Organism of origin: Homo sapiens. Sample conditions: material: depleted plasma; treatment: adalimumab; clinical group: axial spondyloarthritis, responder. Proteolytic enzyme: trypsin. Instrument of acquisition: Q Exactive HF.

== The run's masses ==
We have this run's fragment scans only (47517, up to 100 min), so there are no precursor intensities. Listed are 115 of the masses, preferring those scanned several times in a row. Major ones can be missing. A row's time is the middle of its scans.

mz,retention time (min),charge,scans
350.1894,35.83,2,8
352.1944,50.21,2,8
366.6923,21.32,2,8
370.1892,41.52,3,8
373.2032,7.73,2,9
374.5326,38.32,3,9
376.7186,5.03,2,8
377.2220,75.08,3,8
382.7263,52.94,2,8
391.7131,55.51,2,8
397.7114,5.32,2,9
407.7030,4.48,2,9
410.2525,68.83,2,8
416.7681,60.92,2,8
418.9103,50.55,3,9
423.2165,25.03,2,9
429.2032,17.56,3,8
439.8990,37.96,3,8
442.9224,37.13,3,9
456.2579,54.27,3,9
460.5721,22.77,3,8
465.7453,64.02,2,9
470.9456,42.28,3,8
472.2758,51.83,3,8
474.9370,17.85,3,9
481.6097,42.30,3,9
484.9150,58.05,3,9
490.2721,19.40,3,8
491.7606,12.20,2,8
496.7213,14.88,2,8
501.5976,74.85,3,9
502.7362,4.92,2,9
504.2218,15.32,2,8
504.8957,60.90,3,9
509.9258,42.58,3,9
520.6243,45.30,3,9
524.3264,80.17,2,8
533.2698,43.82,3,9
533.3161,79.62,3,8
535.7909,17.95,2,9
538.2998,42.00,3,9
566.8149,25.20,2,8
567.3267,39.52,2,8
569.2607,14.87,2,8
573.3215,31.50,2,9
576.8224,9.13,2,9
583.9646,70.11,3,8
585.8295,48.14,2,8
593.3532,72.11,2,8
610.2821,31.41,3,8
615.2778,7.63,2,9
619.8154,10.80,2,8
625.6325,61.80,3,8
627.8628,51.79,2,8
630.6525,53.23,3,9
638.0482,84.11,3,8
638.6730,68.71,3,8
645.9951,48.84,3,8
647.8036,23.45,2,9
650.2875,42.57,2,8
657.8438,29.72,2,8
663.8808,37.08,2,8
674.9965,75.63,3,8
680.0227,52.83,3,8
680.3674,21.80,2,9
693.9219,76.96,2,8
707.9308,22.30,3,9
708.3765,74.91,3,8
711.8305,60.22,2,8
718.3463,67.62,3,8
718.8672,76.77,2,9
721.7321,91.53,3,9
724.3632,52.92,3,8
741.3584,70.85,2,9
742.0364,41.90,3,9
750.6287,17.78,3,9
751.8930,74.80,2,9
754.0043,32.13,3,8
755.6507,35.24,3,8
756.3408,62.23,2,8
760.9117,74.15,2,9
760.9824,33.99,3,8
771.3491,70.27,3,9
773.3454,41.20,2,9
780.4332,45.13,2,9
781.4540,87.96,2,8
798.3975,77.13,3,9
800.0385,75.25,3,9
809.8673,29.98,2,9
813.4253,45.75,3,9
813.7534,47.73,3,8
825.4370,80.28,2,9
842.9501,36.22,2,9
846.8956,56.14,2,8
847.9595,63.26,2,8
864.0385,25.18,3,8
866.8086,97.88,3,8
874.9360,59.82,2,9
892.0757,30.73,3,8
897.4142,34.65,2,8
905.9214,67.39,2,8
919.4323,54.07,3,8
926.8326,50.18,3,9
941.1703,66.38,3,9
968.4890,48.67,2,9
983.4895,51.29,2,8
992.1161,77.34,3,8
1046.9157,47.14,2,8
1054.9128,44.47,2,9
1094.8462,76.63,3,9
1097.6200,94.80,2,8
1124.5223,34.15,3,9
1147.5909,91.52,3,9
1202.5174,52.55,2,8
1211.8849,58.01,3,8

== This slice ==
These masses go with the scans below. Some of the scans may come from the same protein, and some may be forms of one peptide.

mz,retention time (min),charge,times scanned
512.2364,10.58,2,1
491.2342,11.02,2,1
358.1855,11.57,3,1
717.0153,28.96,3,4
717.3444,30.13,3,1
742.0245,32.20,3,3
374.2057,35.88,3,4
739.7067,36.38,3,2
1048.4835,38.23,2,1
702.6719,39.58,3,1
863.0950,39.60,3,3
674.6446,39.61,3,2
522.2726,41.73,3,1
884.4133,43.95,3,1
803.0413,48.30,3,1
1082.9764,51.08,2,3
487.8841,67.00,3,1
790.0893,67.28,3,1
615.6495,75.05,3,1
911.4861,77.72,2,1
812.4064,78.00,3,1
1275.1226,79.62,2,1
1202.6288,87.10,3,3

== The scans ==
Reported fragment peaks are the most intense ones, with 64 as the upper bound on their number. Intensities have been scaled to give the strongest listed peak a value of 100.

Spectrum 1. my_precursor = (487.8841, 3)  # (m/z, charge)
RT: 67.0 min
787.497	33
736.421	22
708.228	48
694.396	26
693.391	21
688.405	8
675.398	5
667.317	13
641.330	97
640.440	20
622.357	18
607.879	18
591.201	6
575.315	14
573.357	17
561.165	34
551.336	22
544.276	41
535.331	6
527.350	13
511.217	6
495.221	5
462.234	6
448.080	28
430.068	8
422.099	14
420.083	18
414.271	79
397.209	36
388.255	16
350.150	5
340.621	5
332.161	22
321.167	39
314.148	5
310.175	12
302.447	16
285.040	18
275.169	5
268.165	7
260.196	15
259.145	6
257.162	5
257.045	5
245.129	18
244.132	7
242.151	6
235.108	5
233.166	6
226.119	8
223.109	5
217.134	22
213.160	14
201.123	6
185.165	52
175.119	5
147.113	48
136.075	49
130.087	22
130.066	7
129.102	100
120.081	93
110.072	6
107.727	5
Fragment assignments: y1 at 147.113, y2 at 310.175, y3 at 397.209, y4 at 544.276, y5 at 641.330, y5(2+) at 321.167, b3 at 448.080, b4 at 561.165, b5 at 708.228, y1-H2O at 129.102, y1-NH3 at 130.087, b3-H2O at 430.068, a3 at 420.083, PF-CO internal at 217.134, FS internal at 235.108, PF internal at 245.129, PFS-H2O internal at 314.148, PFS internal at 332.161, PFSY internal at 495.221, imm H at 110.072, imm F at 120.081, imm Y at 136.075
Suggested sequence: EQHLFLPFSYK + an iron(III) ion in place of three protons (+52.911 Da) (site open)
Confidence in the match: 0.90
Not ruled out: n/a

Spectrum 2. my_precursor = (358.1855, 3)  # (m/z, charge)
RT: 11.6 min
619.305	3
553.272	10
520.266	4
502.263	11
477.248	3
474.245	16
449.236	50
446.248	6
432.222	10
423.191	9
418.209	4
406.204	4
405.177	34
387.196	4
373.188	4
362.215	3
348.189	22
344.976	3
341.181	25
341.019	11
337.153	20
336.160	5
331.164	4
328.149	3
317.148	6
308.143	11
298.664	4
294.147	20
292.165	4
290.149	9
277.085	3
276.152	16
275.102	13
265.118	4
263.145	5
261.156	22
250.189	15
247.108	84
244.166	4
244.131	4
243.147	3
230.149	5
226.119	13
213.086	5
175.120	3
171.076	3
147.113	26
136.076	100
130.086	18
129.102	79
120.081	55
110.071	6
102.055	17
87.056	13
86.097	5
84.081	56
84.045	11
Fragment assignments: y1 at 147.113, y2 at 261.156, y3 at 348.189, y4 at 449.236, y5 at 520.266, b2 at 292.165, b3 at 406.204, b4 at 553.272, y1-H2O at 129.102, y1-NH3 at 130.086, y2-H2O at 243.147, y2-NH3 at 244.131, y3-NH3 at 331.164, y5-H2O at 502.263, imm K-NH3 at 84.081, imm N at 87.056, imm F at 120.081, imm Y at 136.076
Suggested sequence: YKNFATSNK
Confidence in the match: 0.99
Not ruled out: n/a

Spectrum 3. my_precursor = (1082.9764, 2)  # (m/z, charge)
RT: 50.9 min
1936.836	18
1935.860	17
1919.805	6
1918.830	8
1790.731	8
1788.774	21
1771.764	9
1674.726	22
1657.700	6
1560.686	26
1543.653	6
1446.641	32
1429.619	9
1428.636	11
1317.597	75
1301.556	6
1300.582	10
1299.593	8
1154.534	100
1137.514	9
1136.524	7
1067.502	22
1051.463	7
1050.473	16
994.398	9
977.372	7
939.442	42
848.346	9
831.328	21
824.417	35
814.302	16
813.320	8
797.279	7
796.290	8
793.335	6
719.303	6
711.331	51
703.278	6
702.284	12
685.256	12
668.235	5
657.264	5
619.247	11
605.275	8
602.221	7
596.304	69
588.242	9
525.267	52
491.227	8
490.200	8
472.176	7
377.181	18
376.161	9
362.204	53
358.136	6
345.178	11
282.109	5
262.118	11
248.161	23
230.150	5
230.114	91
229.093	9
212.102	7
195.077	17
Fragment assignments: y2 at 248.161, y3 at 362.204, y4 at 525.267, y5 at 596.304, y6 at 711.331, y7 at 824.417, y8 at 939.442, y9 at 1067.502, y10 at 1154.534, y11 at 1317.597, y12 at 1446.641, y13 at 1560.686, y14 at 1674.726, y15 at 1788.774, b2 at 230.114, b3 at 377.181, b4 at 491.227, b7 at 848.346, y2-H2O at 230.150, y3-NH3 at 345.178, y9-NH3 at 1050.473, y10-H2O at 1136.524, y10-NH3 at 1137.514, y11-H2O at 1299.593, y11-NH3 at 1300.582, y12-H2O at 1428.636, y12-NH3 at 1429.619, y13-NH3 at 1543.653, y14-NH3 at 1657.700, b2-H2O at 212.102, b5-NH3 at 588.242, b6-NH3 at 702.284, b7-NH3 at 831.328, b8-NH3 at 994.398, NN internal at 229.093, FN internal at 262.118, NNE internal at 358.136, FNN internal at 376.161, NNNE internal at 472.176
Suggested sequence: TQFNNNEYSQDLDAYNTK
Confidence in the match: 0.99
Not ruled out: n/a

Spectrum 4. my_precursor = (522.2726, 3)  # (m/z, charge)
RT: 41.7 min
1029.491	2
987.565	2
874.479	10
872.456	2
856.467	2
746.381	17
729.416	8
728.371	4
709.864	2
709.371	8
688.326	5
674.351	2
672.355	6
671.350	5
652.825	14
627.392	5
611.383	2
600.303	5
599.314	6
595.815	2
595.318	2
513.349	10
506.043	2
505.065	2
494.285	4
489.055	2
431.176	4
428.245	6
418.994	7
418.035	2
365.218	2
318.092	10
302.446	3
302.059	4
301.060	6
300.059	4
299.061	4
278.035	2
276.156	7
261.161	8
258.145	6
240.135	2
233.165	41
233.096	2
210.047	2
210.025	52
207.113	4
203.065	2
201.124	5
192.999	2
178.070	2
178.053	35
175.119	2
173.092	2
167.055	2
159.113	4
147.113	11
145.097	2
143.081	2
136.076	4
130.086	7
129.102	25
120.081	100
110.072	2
Fragment assignments: y1 at 147.113, y2 at 276.156, y5 at 599.314, y6 at 746.381, y7 at 874.479, y8 at 987.565, y8(2+) at 494.285, y10(2+) at 595.318, y11(2+) at 652.825, y12(2+) at 709.371, b2 at 261.161, y1-H2O at 129.102, y1-NH3 at 130.086, y2-H2O at 258.145, y6-H2O at 728.371, y7-H2O at 856.467, a2 at 233.165, DS internal at 203.065, DSN[Deamidated] internal at 318.092, LDSN[Deamidated] internal at 431.176, imm H at 110.072, imm F at 120.081, y10(2+)+i at 595.815
Suggested sequence: FLDSN[Deamidated]IKFSHVEK
Confidence in the match: 0.95
Not ruled out: n/a

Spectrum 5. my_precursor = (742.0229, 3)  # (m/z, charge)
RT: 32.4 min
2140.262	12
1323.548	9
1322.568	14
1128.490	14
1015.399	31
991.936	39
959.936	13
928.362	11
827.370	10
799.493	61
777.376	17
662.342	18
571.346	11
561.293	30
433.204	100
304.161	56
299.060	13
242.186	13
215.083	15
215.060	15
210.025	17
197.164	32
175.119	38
Fragment assignments: y1 at 175.119, y2 at 304.161, y3 at 433.204, y4 at 561.293, y5 at 662.342, y6 at 777.376, y7 at 928.362, y8 at 1015.399, y9 at 1128.490, y11 at 1322.568, y14(2+) at 827.370, y17(2+) at 991.936, b2 at 242.186, b5 at 571.346
Suggested sequence: KITEVALM[Oxidation]GHLSC[Trioxidation]DTKEER
Confidence in the match: 0.90
Not ruled out: n/a

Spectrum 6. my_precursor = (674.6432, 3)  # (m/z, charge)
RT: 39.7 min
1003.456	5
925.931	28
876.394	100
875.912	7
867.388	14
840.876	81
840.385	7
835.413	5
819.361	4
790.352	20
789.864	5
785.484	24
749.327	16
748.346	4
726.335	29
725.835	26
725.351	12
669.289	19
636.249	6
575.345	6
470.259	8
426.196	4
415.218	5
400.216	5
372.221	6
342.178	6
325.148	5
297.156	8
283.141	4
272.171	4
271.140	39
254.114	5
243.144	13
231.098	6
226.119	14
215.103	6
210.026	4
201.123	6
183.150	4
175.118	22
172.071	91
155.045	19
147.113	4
Fragment assignments: y1 at 175.118, y6 at 749.327, y11(2+) at 669.289, y12(2+) at 725.835, y13(2+) at 790.352, y14(2+) at 840.876, y15(2+) at 876.394, y16(2+) at 925.931, b2 at 172.071, b3 at 271.140, b4 at 342.178, y15-H2O(2+) at 867.388, b2-NH3 at 155.045, b3-NH3 at 254.114, b4-NH3 at 325.148, b5-NH3 at 426.196, a3 at 243.144, IS internal at 201.123, TE internal at 231.098, ATEI internal at 415.218, y12(2+)+i at 726.335
Suggested sequence: GNVATEISTERDLGQ[Deamidated]C[Carbamidomethyl]DR
Confidence in the match: 0.95
Not ruled out: n/a

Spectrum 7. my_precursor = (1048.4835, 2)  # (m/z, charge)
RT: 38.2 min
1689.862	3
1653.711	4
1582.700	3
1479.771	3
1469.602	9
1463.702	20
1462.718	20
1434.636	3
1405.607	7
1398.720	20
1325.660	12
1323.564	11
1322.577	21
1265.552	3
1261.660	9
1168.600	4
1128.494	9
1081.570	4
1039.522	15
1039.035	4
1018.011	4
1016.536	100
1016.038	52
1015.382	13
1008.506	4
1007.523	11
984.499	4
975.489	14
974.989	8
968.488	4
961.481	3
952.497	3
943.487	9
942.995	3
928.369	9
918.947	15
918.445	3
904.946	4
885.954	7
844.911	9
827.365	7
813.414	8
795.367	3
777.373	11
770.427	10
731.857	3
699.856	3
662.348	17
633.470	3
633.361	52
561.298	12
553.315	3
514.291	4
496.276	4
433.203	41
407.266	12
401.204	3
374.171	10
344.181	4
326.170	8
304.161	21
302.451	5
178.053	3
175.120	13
Relative to scan 5, this peptide measures about 128.09 Da lighter. The peaks in common include scan 5's y4, y5, y6, y7, y8, y9, y11 and y14(2+).
Fragment assignments: y1 at 175.120, y2 at 304.161, y3 at 433.203, y4 at 561.298, y5 at 662.348, y6 at 777.373, y7 at 928.369, y8 at 1015.382, y9 at 1128.494, y10 at 1265.552, y11 at 1322.577, y12 at 1469.602, y13 at 1582.700, y14 at 1653.711, y14(2+) at 827.365, b3 at 344.181, b5 at 514.291, b9 at 968.488, b10 at 1081.570, b11 at 1168.600, b13 at 1434.636, y12-CH4SO at 1405.607, y14-CH4SO(2+) at 795.367, b3-H2O at 326.170, b5-H2O at 496.276, b8-H2O at 813.414, TEVA internal at 401.204
Suggested sequence: ITEVALM[Oxidation]GHLSC[Trioxidation]DTKEER
Confidence in the match: 0.90
Not ruled out: n/a

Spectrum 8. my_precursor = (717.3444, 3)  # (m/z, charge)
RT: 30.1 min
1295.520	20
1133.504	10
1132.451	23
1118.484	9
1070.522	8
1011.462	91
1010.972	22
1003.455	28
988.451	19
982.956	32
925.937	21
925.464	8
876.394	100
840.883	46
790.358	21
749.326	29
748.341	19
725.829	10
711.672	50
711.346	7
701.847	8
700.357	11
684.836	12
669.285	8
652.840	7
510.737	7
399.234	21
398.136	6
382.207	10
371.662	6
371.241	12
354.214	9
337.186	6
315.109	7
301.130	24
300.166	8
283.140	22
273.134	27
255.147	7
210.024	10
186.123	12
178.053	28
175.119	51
Against scan 6, this peptide measures about 128.10 Da heavier. Shared peaks include scan 6's y1, y6, y11(2+), y12(2+), y13(2+), y14(2+), y15(2+) and y16(2+). Moved by the same mass: scan 6's b3 to 399.234 (b4 here).
Fragment assignments: y1 at 175.119, y6 at 749.326, y8(2+) at 510.737, y11(2+) at 669.285, y12(2+) at 725.829, y13(2+) at 790.358, y14(2+) at 840.883, y15(2+) at 876.394, y16(2+) at 925.937, y17(2+) at 982.956, y18(2+) at 1011.462, b2 at 186.123, b3 at 300.166, b4 at 399.234, b7 at 700.357, b18(2+) at 988.451, y9-NH3 at 1132.451, b3-NH3 at 283.140, b4-NH3 at 382.207, a4 at 371.241, prec-H2O(3+) at 711.346, prec-NH3(3+) at 711.672
Suggested sequence: KGNVATEISTERDLGQ[Deamidated]C[Carbamidomethyl]DR
Confidence in the match: 0.90
Not ruled out: n/a

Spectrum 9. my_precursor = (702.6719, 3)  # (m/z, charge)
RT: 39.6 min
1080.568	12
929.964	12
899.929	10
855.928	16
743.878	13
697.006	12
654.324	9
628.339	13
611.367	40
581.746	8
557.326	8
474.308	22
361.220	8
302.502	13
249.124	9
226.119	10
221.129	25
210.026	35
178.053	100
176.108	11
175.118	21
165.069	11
Fragment assignments: y1 at 175.118, y3 at 361.220, y4 at 474.308, y5 at 611.367, y10 at 1080.568, y13(2+) at 743.878, y15(2+) at 855.928, b2 at 249.124, a2 at 221.129, prec-NH3(3+) at 697.006
Suggested sequence: FTFSHDYKGSTSHHLVSR
Confidence in the match: 0.90
Not ruled out: n/a

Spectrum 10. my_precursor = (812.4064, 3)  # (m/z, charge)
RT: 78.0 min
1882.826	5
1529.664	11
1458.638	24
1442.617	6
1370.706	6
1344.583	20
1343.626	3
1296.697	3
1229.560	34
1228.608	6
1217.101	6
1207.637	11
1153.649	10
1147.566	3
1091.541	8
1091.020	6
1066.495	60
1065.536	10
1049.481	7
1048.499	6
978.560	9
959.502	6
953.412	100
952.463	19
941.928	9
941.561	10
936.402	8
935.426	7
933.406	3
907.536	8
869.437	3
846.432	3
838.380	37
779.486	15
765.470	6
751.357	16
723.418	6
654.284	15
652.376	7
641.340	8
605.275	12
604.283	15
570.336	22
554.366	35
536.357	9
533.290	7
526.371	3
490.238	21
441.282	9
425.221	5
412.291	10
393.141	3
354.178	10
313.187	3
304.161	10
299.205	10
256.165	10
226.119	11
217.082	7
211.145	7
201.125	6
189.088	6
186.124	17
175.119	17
Fragment assignments: y1 at 175.119, y2 at 304.161, y3 at 490.238, y4 at 604.283, y5 at 751.357, y6 at 838.380, y10 at 1343.626, b3 at 256.165, b4 at 313.187, b5 at 441.282, b6 at 554.366, b8 at 779.486, b9 at 907.536, b10 at 978.560, b12 at 1207.637, b13 at 1370.706, y8-NH3 at 1048.499, b6-H2O at 536.357, a6 at 526.371, LGK internal at 299.205, PQQ internal at 354.178, NDY internal at 393.141, LGKL internal at 412.291, PQQAND internal at 654.284
Suggested sequence: AALGKLPQQANDYLNSFNWER
Confidence in the match: 0.99
Not ruled out: n/a

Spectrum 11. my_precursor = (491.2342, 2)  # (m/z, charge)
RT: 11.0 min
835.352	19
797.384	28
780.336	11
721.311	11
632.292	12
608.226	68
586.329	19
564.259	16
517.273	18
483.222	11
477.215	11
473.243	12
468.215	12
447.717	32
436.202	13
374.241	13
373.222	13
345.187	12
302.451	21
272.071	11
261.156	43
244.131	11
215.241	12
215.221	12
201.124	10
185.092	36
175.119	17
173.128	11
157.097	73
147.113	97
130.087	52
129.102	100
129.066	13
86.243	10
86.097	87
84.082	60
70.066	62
Fragment assignments: y1 at 147.113, y2 at 261.156, y3 at 374.241, y7 at 797.384, y8(2+) at 447.717, b2 at 185.092, b6 at 608.226, b7 at 721.311, b8 at 835.352, y1-H2O at 129.102, y1-NH3 at 130.087, a2 at 157.097, a3 at 244.131, imm P at 70.066, imm K-NH3 at 84.082, imm L/I at 86.097
Suggested sequence: SPSQADINK plus a sodium ion in place of a proton (+21.982 Da), site not determined
Confidence in the match: 0.90
Not ruled out: n/a

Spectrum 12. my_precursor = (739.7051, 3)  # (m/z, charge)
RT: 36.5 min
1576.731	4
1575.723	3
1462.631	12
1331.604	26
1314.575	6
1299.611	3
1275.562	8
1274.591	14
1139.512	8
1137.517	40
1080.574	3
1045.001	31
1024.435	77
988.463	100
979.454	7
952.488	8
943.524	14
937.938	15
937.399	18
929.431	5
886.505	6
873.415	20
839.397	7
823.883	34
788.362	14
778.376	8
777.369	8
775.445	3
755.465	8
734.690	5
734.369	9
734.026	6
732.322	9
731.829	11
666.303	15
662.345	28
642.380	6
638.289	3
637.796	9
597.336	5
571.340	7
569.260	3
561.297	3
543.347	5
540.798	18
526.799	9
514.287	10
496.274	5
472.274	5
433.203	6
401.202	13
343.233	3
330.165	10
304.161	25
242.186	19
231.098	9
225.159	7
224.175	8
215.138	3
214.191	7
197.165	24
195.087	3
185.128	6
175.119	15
Against scan 5, this peptide measures about 6.95 Da lighter. Recurring here: scan 5's b2, b5, y1, y2, y3, y4, y5 and y6. Moved by the same mass, divided by the ion's charge: scan 5's y14(2+) to 823.883, y17(2+) to 988.463.
Fragment assignments: y1 at 175.119, y2 at 304.161, y3 at 433.203, y4 at 561.297, y5 at 662.345, y6 at 777.369, y7 at 937.399, y8 at 1024.435, y9 at 1137.517, y9(2+) at 569.260, y10 at 1274.591, y10(2+) at 637.796, y11 at 1331.604, y11(2+) at 666.303, y12 at 1462.631, y12(2+) at 731.829, y13 at 1575.723, y13(2+) at 788.362, y14(2+) at 823.883, y15(2+) at 873.415, y16(2+) at 937.938, y17(2+) at 988.463, y18(2+) at 1045.001, b2 at 242.186, b3 at 343.233, b4 at 472.274, b5 at 571.340, b6 at 642.380, b7 at 755.465, b8 at 886.505, b9 at 943.524, b10 at 1080.574, b10(2+) at 540.798, b11(2+) at 597.336, b14(2+) at 778.376, y11-NH3 at 1314.575, y16-NH3(2+) at 929.431, y17-H2O(2+) at 979.454, b2-H2O at 224.175, b2-NH3 at 225.159, a2 at 214.191, a5 at 543.347, prec-NH3(3+) at 734.026, AL internal at 185.128, GH internal at 195.087, IT internal at 215.138, TE internal at 231.098, TEV internal at 330.165, TEVA internal at 401.202, y13+i at 1576.731
Suggested sequence: KITEVALMGHLSC[Carbamidomethyl]DTKEER
Confidence in the match: 0.99
Not ruled out: n/a

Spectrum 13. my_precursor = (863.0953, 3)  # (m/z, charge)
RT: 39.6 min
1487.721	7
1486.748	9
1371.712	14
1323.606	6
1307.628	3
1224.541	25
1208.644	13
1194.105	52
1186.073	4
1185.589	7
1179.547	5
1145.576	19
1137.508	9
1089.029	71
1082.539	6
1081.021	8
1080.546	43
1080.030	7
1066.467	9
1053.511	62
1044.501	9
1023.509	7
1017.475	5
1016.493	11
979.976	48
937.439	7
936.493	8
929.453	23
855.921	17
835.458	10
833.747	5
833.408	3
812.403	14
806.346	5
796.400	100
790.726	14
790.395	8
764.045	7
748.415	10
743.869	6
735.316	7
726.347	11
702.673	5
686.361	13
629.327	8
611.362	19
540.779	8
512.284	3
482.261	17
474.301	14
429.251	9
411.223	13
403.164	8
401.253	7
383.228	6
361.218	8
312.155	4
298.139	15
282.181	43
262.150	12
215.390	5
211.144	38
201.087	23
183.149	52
Relative to scan 9, the neutral mass is about 481.27 Da heavier. Shared peaks include scan 9's y3, y4, y5, y10, y13(2+) and y15(2+).
Fragment assignments: y2 at 262.150, y3 at 361.218, y4 at 474.301, y5 at 611.362, y6 at 748.415, y7 at 835.458, y8 at 936.493, y10 at 1080.546, y10(2+) at 540.779, y11 at 1208.644, y12 at 1371.712, y12(2+) at 686.361, y13 at 1486.748, y13(2+) at 743.869, y14(2+) at 812.403, y15(2+) at 855.921, y16(2+) at 929.453, y17(2+) at 979.976, y18(2+) at 1053.511, y19(2+) at 1089.029, y20(2+) at 1145.576, y20(3+) at 764.045, y21(2+) at 1194.105, y21(3+) at 796.400, b2 at 201.087, b3 at 298.139, b4 at 411.223, b5 at 482.261, b6 at 629.327, y18-H2O(2+) at 1044.501, y19-H2O(2+) at 1080.030, y21-NH3(2+) at 1185.589, a4 at 383.228, PL-CO internal at 183.149, PL internal at 211.144, PLA internal at 282.181, PLAF internal at 429.251
Suggested sequence: AEPLAFTFSHDYKGSTSHHLVSR
Confidence in the match: 0.99
Not ruled out: n/a
Further peaks fit a co-eluting peptide: IEC[Carbamidomethyl]VSAETTEDC[Carbamidomethyl]IAK [z=2] - b3 at 403.164, y9 at 1066.467, y10 at 1137.508, y11 at 1224.541, y12 at 1323.606

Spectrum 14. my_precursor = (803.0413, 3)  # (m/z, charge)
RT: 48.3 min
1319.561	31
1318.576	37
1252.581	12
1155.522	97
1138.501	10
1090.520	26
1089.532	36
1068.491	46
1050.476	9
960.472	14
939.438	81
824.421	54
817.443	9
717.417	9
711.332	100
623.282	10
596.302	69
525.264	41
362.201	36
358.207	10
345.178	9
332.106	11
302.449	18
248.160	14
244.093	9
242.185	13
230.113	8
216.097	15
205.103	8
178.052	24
Relative to scan 3, this peptide measures about 242.16 Da heavier. The peaks in common include scan 3's y2, y3, y4, y5, y6, y7 and y8.
Fragment assignments: y2 at 248.160, y3 at 362.201, y4 at 525.264, y5 at 596.302, y6 at 711.332, y7 at 824.421, y8 at 939.438, y9 at 1068.491, y10 at 1155.522, y11 at 1318.576, b2 at 242.185, b8 at 960.472, b9 at 1089.532, b10 at 1252.581, y3-NH3 at 345.178, y9-H2O at 1050.476, y10-NH3 at 1138.501, NT internal at 216.097, TQ internal at 230.113, NE internal at 244.093, SQ[Deamidated]D internal at 332.106, KTQ internal at 358.207
Suggested sequence: LKTQFNNNEYSQ[Deamidated]DLDAYNTK
Confidence in the match: 0.98
Not ruled out: n/a

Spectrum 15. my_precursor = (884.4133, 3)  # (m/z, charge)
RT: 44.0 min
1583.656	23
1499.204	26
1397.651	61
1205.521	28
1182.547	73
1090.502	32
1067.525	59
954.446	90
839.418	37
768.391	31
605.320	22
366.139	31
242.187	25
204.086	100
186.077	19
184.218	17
Fragment assignments: y5 at 605.320, y6 at 768.391, y7 at 839.418, y8 at 954.446, y9 at 1067.525, y10 at 1182.547, y12 at 1397.651, b2 at 242.187, b9 at 1090.502, b13 at 1583.656
Suggested sequence: LKTQFN[Deamidated]NNEYSQDLDAYNTKDK with an M+1 precursor
Confidence in the match: 0.65
Not ruled out: LKTQ[Deamidated]FNNNEYSQDLDAYNTKDK with an M+1 precursor (confidence 0.15)

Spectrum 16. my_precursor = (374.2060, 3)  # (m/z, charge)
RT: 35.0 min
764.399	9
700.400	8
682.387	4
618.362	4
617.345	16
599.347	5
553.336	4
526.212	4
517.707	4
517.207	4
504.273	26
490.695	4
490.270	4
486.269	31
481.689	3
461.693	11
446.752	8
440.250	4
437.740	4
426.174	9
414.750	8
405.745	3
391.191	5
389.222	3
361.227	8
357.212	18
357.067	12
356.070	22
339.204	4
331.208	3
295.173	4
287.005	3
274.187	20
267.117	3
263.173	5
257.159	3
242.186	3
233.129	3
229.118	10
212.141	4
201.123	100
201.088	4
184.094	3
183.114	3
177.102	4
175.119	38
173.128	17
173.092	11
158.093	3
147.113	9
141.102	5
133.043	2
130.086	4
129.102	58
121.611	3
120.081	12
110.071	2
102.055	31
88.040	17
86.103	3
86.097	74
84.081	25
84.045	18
Fragment assignments: y1 at 175.119, y2 at 274.187, y4 at 504.273, y6 at 764.399, y7(2+) at 446.752, b2 at 229.118, b3 at 357.212, b5 at 617.345, y1-NH3 at 158.093, y2-NH3 at 257.159, y4-H2O at 486.269, y5-H2O at 599.347, y6-CH4SO at 700.400, y7-CH4SO(2+) at 414.750, y7-H2O(2+) at 437.740, b3-H2O at 339.204, b4-CH4SO at 440.250, b5-CH4SO at 553.336, a1 at 88.040, a2 at 201.123, LK internal at 242.186, LKM[Oxidation] internal at 389.222, imm E-H2O at 84.045, imm K-NH3 at 84.081, imm L/I at 86.097, imm E at 102.055
Suggested sequence: DLKM[Oxidation]LETVR
Confidence in the match: 0.98
Not ruled out: n/a

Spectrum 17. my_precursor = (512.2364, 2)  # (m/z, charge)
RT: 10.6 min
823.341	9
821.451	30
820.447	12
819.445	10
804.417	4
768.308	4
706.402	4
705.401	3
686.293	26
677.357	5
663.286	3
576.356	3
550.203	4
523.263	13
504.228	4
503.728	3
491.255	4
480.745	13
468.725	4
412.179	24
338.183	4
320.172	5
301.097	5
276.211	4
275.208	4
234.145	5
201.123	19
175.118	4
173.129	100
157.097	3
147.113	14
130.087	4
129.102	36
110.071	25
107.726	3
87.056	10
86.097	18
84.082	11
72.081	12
Fragment assignments: y1 at 175.118, y4 at 523.263, y5 at 686.293, y6 at 823.341, y6(2+) at 412.179, y7(2+) at 468.725, b2 at 201.123, b3 at 338.183, b3-H2O at 320.172, a2 at 173.129, prec-NH3(2+) at 503.728, HM[Dioxidation] internal at 301.097, imm L/I at 86.097, imm N at 87.056, imm H at 110.071, prec-NH3(2+)+i at 504.228
Suggested sequence: SLHM[Dioxidation]YANR
Confidence in the match: 0.90
Not ruled out: n/a

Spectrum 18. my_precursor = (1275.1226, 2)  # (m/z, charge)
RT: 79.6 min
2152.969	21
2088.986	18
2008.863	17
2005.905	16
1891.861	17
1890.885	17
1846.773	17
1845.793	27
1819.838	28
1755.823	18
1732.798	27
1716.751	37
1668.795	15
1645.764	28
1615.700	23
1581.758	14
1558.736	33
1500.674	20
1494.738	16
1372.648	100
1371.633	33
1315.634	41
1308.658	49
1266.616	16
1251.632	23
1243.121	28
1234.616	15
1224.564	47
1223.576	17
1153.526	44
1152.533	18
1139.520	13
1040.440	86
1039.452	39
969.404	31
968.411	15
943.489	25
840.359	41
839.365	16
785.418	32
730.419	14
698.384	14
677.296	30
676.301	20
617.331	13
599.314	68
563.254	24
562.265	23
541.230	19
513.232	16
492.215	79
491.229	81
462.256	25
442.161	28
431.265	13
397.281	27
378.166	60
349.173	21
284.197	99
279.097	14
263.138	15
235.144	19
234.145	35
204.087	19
Fragment assignments: y2 at 234.145, y3 at 349.173, y4 at 462.256, y5 at 599.314, y6 at 698.384, y7 at 785.418, y9 at 943.489, y12 at 1315.634, y13 at 1372.648, y14 at 1558.736, y15 at 1645.764, y16 at 1732.798, y17 at 1819.838, y18 at 1890.885, y19 at 2005.905, y20 at 2152.969, b3 at 284.197, b4 at 397.281, b7 at 730.419, b12 at 1234.616, y12-CH4SO at 1251.632, y13-CH4SO at 1308.658, y14-CH4SO at 1494.738, y16-CH4SO at 1668.795, y17-CH4SO at 1755.823, prec-CH4SO(2+) at 1243.121, prec-NH3(2+) at 1266.616
Suggested sequence: GLLIFDASSSWGPQM[Oxidation]SASVHLDSK
Confidence in the match: 0.99
Not ruled out: n/a

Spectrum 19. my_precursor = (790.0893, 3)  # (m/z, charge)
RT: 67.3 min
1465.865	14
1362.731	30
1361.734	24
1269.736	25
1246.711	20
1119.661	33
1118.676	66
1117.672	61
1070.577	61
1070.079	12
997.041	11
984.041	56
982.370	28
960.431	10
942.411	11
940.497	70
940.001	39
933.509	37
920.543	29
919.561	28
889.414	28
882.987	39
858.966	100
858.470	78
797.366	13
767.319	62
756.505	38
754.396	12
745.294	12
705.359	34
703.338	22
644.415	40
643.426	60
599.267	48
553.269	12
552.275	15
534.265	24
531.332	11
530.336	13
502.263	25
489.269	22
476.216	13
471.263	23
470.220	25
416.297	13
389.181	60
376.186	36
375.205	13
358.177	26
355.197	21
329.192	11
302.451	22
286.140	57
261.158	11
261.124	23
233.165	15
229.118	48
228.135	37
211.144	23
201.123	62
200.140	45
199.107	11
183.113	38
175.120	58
Fragment assignments: y1 at 175.120, y3 at 416.297, y4 at 530.336, y5 at 643.426, y6 at 756.505, y7 at 919.561, y9 at 1117.672, y10 at 1246.711, y11 at 1361.734, y14(2+) at 858.470, y15(2+) at 940.001, y17(2+) at 1070.079, b2 at 229.118, b3 at 376.186, b4 at 489.269, y3-NH3(2+) at 200.140, b3-H2O at 358.177, b4-H2O at 471.263, b9-H2O(2+) at 552.275, b13-H2O(2+) at 797.366, a2 at 201.123, PEK internal at 355.197, PEKDE internal at 599.267, y14(2+)+i at 858.966, y15(2+)+i at 940.497, y17(2+)+i at 1070.577, y9+i at 1118.676, y11+i at 1362.731
Suggested sequence: Q[Deamidated]VFLYPEKDEPTYILNIKR with an M+1 precursor
Confidence in the match: 0.85
Not ruled out: n/a

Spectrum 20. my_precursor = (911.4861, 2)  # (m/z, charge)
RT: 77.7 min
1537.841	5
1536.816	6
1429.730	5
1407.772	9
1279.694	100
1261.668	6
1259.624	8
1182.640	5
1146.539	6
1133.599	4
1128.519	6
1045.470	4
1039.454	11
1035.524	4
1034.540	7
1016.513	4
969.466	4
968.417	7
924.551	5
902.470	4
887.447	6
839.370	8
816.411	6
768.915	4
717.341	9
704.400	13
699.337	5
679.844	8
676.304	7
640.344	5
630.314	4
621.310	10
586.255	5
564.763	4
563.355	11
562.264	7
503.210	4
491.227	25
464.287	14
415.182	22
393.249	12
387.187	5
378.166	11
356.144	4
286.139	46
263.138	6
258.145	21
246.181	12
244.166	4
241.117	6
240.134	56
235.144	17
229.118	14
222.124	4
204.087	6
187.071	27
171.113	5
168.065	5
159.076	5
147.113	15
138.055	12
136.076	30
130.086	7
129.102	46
Fragment assignments: y1 at 147.113, y2 at 246.181, y3 at 393.249, y4 at 464.287, y5 at 563.355, y8 at 924.551, y10 at 1182.640, y11 at 1279.694, y11(2+) at 640.344, y12 at 1407.772, y12(2+) at 704.400, y13 at 1536.816, y13(2+) at 768.915, b2 at 187.071, b3 at 286.139, b4 at 415.182, b9 at 1045.470, b10 at 1146.539, b11 at 1259.624, b11(2+) at 630.314, b12(2+) at 679.844, b13 at 1429.730, y1-H2O at 129.102, y1-NH3 at 130.086, y11-H2O at 1261.668, b10-H2O at 1128.519, b10-H2O(2+) at 564.763, b11-H2O(2+) at 621.310, a2 at 159.076, a3 at 258.145, a4 at 387.187, prec-H2O(2+) at 902.470, AV internal at 171.113, VE internal at 229.118, PQ[Deamidated]E internal at 356.144, EFT internal at 378.166, PQ[Deamidated]EF internal at 503.210, PQ[Deamidated]EFTI internal at 717.341
Suggested sequence: DAVEKPQ[Deamidated]EFTIVAFVK
Confidence in the match: 0.98
Not ruled out: n/a

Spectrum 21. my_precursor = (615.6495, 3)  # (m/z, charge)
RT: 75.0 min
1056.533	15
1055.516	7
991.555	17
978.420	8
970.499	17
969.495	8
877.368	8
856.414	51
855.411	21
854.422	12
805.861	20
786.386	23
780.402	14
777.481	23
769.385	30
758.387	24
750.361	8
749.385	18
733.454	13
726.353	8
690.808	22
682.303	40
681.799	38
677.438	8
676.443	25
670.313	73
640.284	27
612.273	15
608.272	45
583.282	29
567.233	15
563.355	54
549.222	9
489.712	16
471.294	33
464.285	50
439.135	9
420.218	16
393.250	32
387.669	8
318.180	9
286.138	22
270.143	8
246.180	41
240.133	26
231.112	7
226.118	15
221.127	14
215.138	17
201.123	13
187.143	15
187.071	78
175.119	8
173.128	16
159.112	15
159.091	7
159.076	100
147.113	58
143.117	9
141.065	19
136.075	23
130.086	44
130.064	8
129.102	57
Against scan 20, this peptide measures about 22.97 Da heavier. The peaks in common include scan 20's b2, b3, y1, y2, y3, y4 and y5. Shifted by that mass, divided by the ion's charge: that scan's y13(2+) to 780.402.
Fragment assignments: y1 at 147.113, y2 at 246.180, y3 at 393.250, y4 at 464.285, y5 at 563.355, y6 at 676.443, y7 at 777.481, y13(2+) at 780.402, b2 at 187.071, b3 at 286.138, b4 at 439.135, b5 at 567.233, y1-H2O at 129.102, y1-NH3 at 130.086, b5-H2O at 549.222, b7-H2O(2+) at 387.669, a2 at 159.076, VAF internal at 318.180
Suggested sequence: DAVEKPQEFTIVAFVK with an aluminium ion in place of three protons (+23.958 Da) (unlocalised)
Confidence in the match: 0.90
Not ruled out: n/a

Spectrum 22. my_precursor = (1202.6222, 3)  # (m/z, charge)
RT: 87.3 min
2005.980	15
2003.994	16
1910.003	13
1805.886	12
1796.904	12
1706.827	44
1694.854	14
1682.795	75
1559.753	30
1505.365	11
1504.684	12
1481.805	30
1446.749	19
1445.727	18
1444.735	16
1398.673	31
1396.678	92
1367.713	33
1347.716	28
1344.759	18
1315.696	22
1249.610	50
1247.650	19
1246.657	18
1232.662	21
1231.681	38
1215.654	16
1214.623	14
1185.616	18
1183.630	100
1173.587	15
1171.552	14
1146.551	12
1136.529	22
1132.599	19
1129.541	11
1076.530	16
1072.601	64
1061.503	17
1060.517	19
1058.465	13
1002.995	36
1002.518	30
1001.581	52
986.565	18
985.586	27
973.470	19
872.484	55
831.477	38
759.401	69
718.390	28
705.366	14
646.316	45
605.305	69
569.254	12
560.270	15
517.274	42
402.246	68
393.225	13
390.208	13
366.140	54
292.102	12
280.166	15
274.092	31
Fragment assignments: y3 at 393.225, y5 at 605.305, y6 at 718.390, y7 at 831.477, y9 at 1001.581, y10 at 1132.599, y11 at 1246.657, y12 at 1347.716, y13 at 1446.749, b27(2+) at 1444.735, y11+i at 1247.650
Suggested sequence: LEVANM[Oxidation]Q[Deamidated]AELVAKPSVSVEFVTNMGIIIPDFAR
Confidence in the match: 0.35
Not ruled out: LEVAN[Deamidated]M[Oxidation]QAELVAKPSVSVEFVTNMGIIIPDFAR (confidence 0.25); LEVANM[Oxidation]QAELVAKPSVSVEFVTNMGIIIPDFAR with an M+1 precursor (confidence 0.05)

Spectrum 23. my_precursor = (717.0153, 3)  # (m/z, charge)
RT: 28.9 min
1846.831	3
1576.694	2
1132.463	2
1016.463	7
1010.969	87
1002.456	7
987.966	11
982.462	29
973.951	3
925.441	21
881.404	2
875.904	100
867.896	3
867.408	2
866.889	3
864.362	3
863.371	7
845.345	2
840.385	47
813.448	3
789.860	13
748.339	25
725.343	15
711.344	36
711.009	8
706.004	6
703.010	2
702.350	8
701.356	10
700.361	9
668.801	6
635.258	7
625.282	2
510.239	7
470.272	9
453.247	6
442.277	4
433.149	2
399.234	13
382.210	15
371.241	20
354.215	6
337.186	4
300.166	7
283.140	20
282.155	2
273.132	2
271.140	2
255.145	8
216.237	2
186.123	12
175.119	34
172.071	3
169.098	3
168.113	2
Relative to scan 8, the neutral mass is about 0.99 Da lighter. Recurring here: that scan's b2, b3, b4, b7 and y1. Shifted by that mass, divided by the ion's charge: scan 8's b18(2+) to 987.966, y6 to 748.339, y8(2+) to 510.239, y11(2+) to 668.801, y12(2+) to 725.343.
Fragment assignments: y1 at 175.119, y5 at 635.258, y6 at 748.339, y7 at 863.371, y8(2+) at 510.239, y10(2+) at 625.282, y11(2+) at 668.801, y12(2+) at 725.343, y13(2+) at 789.860, y14(2+) at 840.385, y15(2+) at 875.904, y16(2+) at 925.441, y17(2+) at 982.462, y18(2+) at 1010.969, b2 at 186.123, b3 at 300.166, b4 at 399.234, b5 at 470.272, b7 at 700.361, b8 at 813.448, b13(2+) at 701.356, b18(2+) at 987.966, y3-NH3 at 433.149, y8-NH3 at 1002.456, y15-H2O(2+) at 866.889, y17-NH3(2+) at 973.951, b2-H2O at 168.113, b2-NH3 at 169.098, b3-H2O at 282.155, b3-NH3 at 283.140, b4-NH3 at 382.210, b5-NH3 at 453.247, a4 at 371.241, a5 at 442.277, prec-H2O(3+) at 711.009, prec-NH3(3+) at 711.344, GN internal at 172.071, GNV internal at 271.140
Suggested sequence: KGNVATEISTERDLGQC[Carbamidomethyl]DR
Confidence in the match: 0.99
Not ruled out: n/a

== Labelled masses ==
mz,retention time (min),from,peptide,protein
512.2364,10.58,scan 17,SLHM[Dioxidation]YANR,APOB
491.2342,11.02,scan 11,SPSQADINK with a sodium ion in place of a proton (+21.982 Da) (unlocalised),APOB
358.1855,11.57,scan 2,YKNFATSNK,APOB
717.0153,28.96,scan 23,KGNVATEISTERDLGQC[Carbamidomethyl]DR,APOB
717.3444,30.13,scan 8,KGNVATEISTERDLGQ[Deamidated]C[Carbamidomethyl]DR,APOB
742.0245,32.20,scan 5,KITEVALM[Oxidation]GHLSC[Trioxidation]DTKEER,APOB
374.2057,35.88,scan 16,DLKM[Oxidation]LETVR,APOB
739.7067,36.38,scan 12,KITEVALMGHLSC[Carbamidomethyl]DTKEER,APOB
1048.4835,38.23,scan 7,ITEVALM[Oxidation]GHLSC[Trioxidation]DTKEER,APOB
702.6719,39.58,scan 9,FTFSHDYKGSTSHHLVSR,APOB
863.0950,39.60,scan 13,AEPLAFTFSHDYKGSTSHHLVSR,APOB
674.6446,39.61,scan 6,GNVATEISTERDLGQ[Deamidated]C[Carbamidomethyl]DR,APOB
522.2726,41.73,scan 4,FLDSN[Deamidated]IKFSHVEK,APOB
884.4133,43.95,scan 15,LKTQFN[Deamidated]NNEYSQDLDAYNTKDK with an M+1 precursor (uncertain),APOB
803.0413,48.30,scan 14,LKTQFNNNEYSQ[Deamidated]DLDAYNTK,APOB
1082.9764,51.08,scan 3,TQFNNNEYSQDLDAYNTK,APOB
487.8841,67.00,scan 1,"EQHLFLPFSYK plus an iron(III) ion in place of three protons (+52.911 Da), site not determined",APOB
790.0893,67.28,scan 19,Q[Deamidated]VFLYPEKDEPTYILNIKR with an M+1 precursor,APOB
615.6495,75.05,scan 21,DAVEKPQEFTIVAFVK with an aluminium ion in place of three protons (+23.958 Da) (unlocalised),APOB
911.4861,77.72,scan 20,DAVEKPQ[Deamidated]EFTIVAFVK,APOB
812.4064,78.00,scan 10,AALGKLPQQANDYLNSFNWER,APOB
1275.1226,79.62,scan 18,GLLIFDASSSWGPQM[Oxidation]SASVHLDSK,APOB
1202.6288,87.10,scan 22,LEVANM[Oxidation]Q[Deamidated]AELVAKPSVSVEFVTNMGIIIPDFAR (only a guess),"APOB, if the peptide is right"

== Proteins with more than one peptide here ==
- Scans 1, 2, 3, 4, 5, 6, 7, 8, 9, 10, 11, 12, 13, 14, 15, 16, 17, 18, 19, 20, 21 and 23: 19 peptides of Apolipoprotein B-100 (APOB, P04114). These scans cover residues 140-158, 196-214, 263-273, 568-576, 1100-1118, 1203-1210, 1309-1317, 1430-1442, 1451-1474, 1578-1586, 1935-1957, 1983-2004, 2044-2059 and 2113-2133 of its 4563 residues. Scan 22 may belong here too.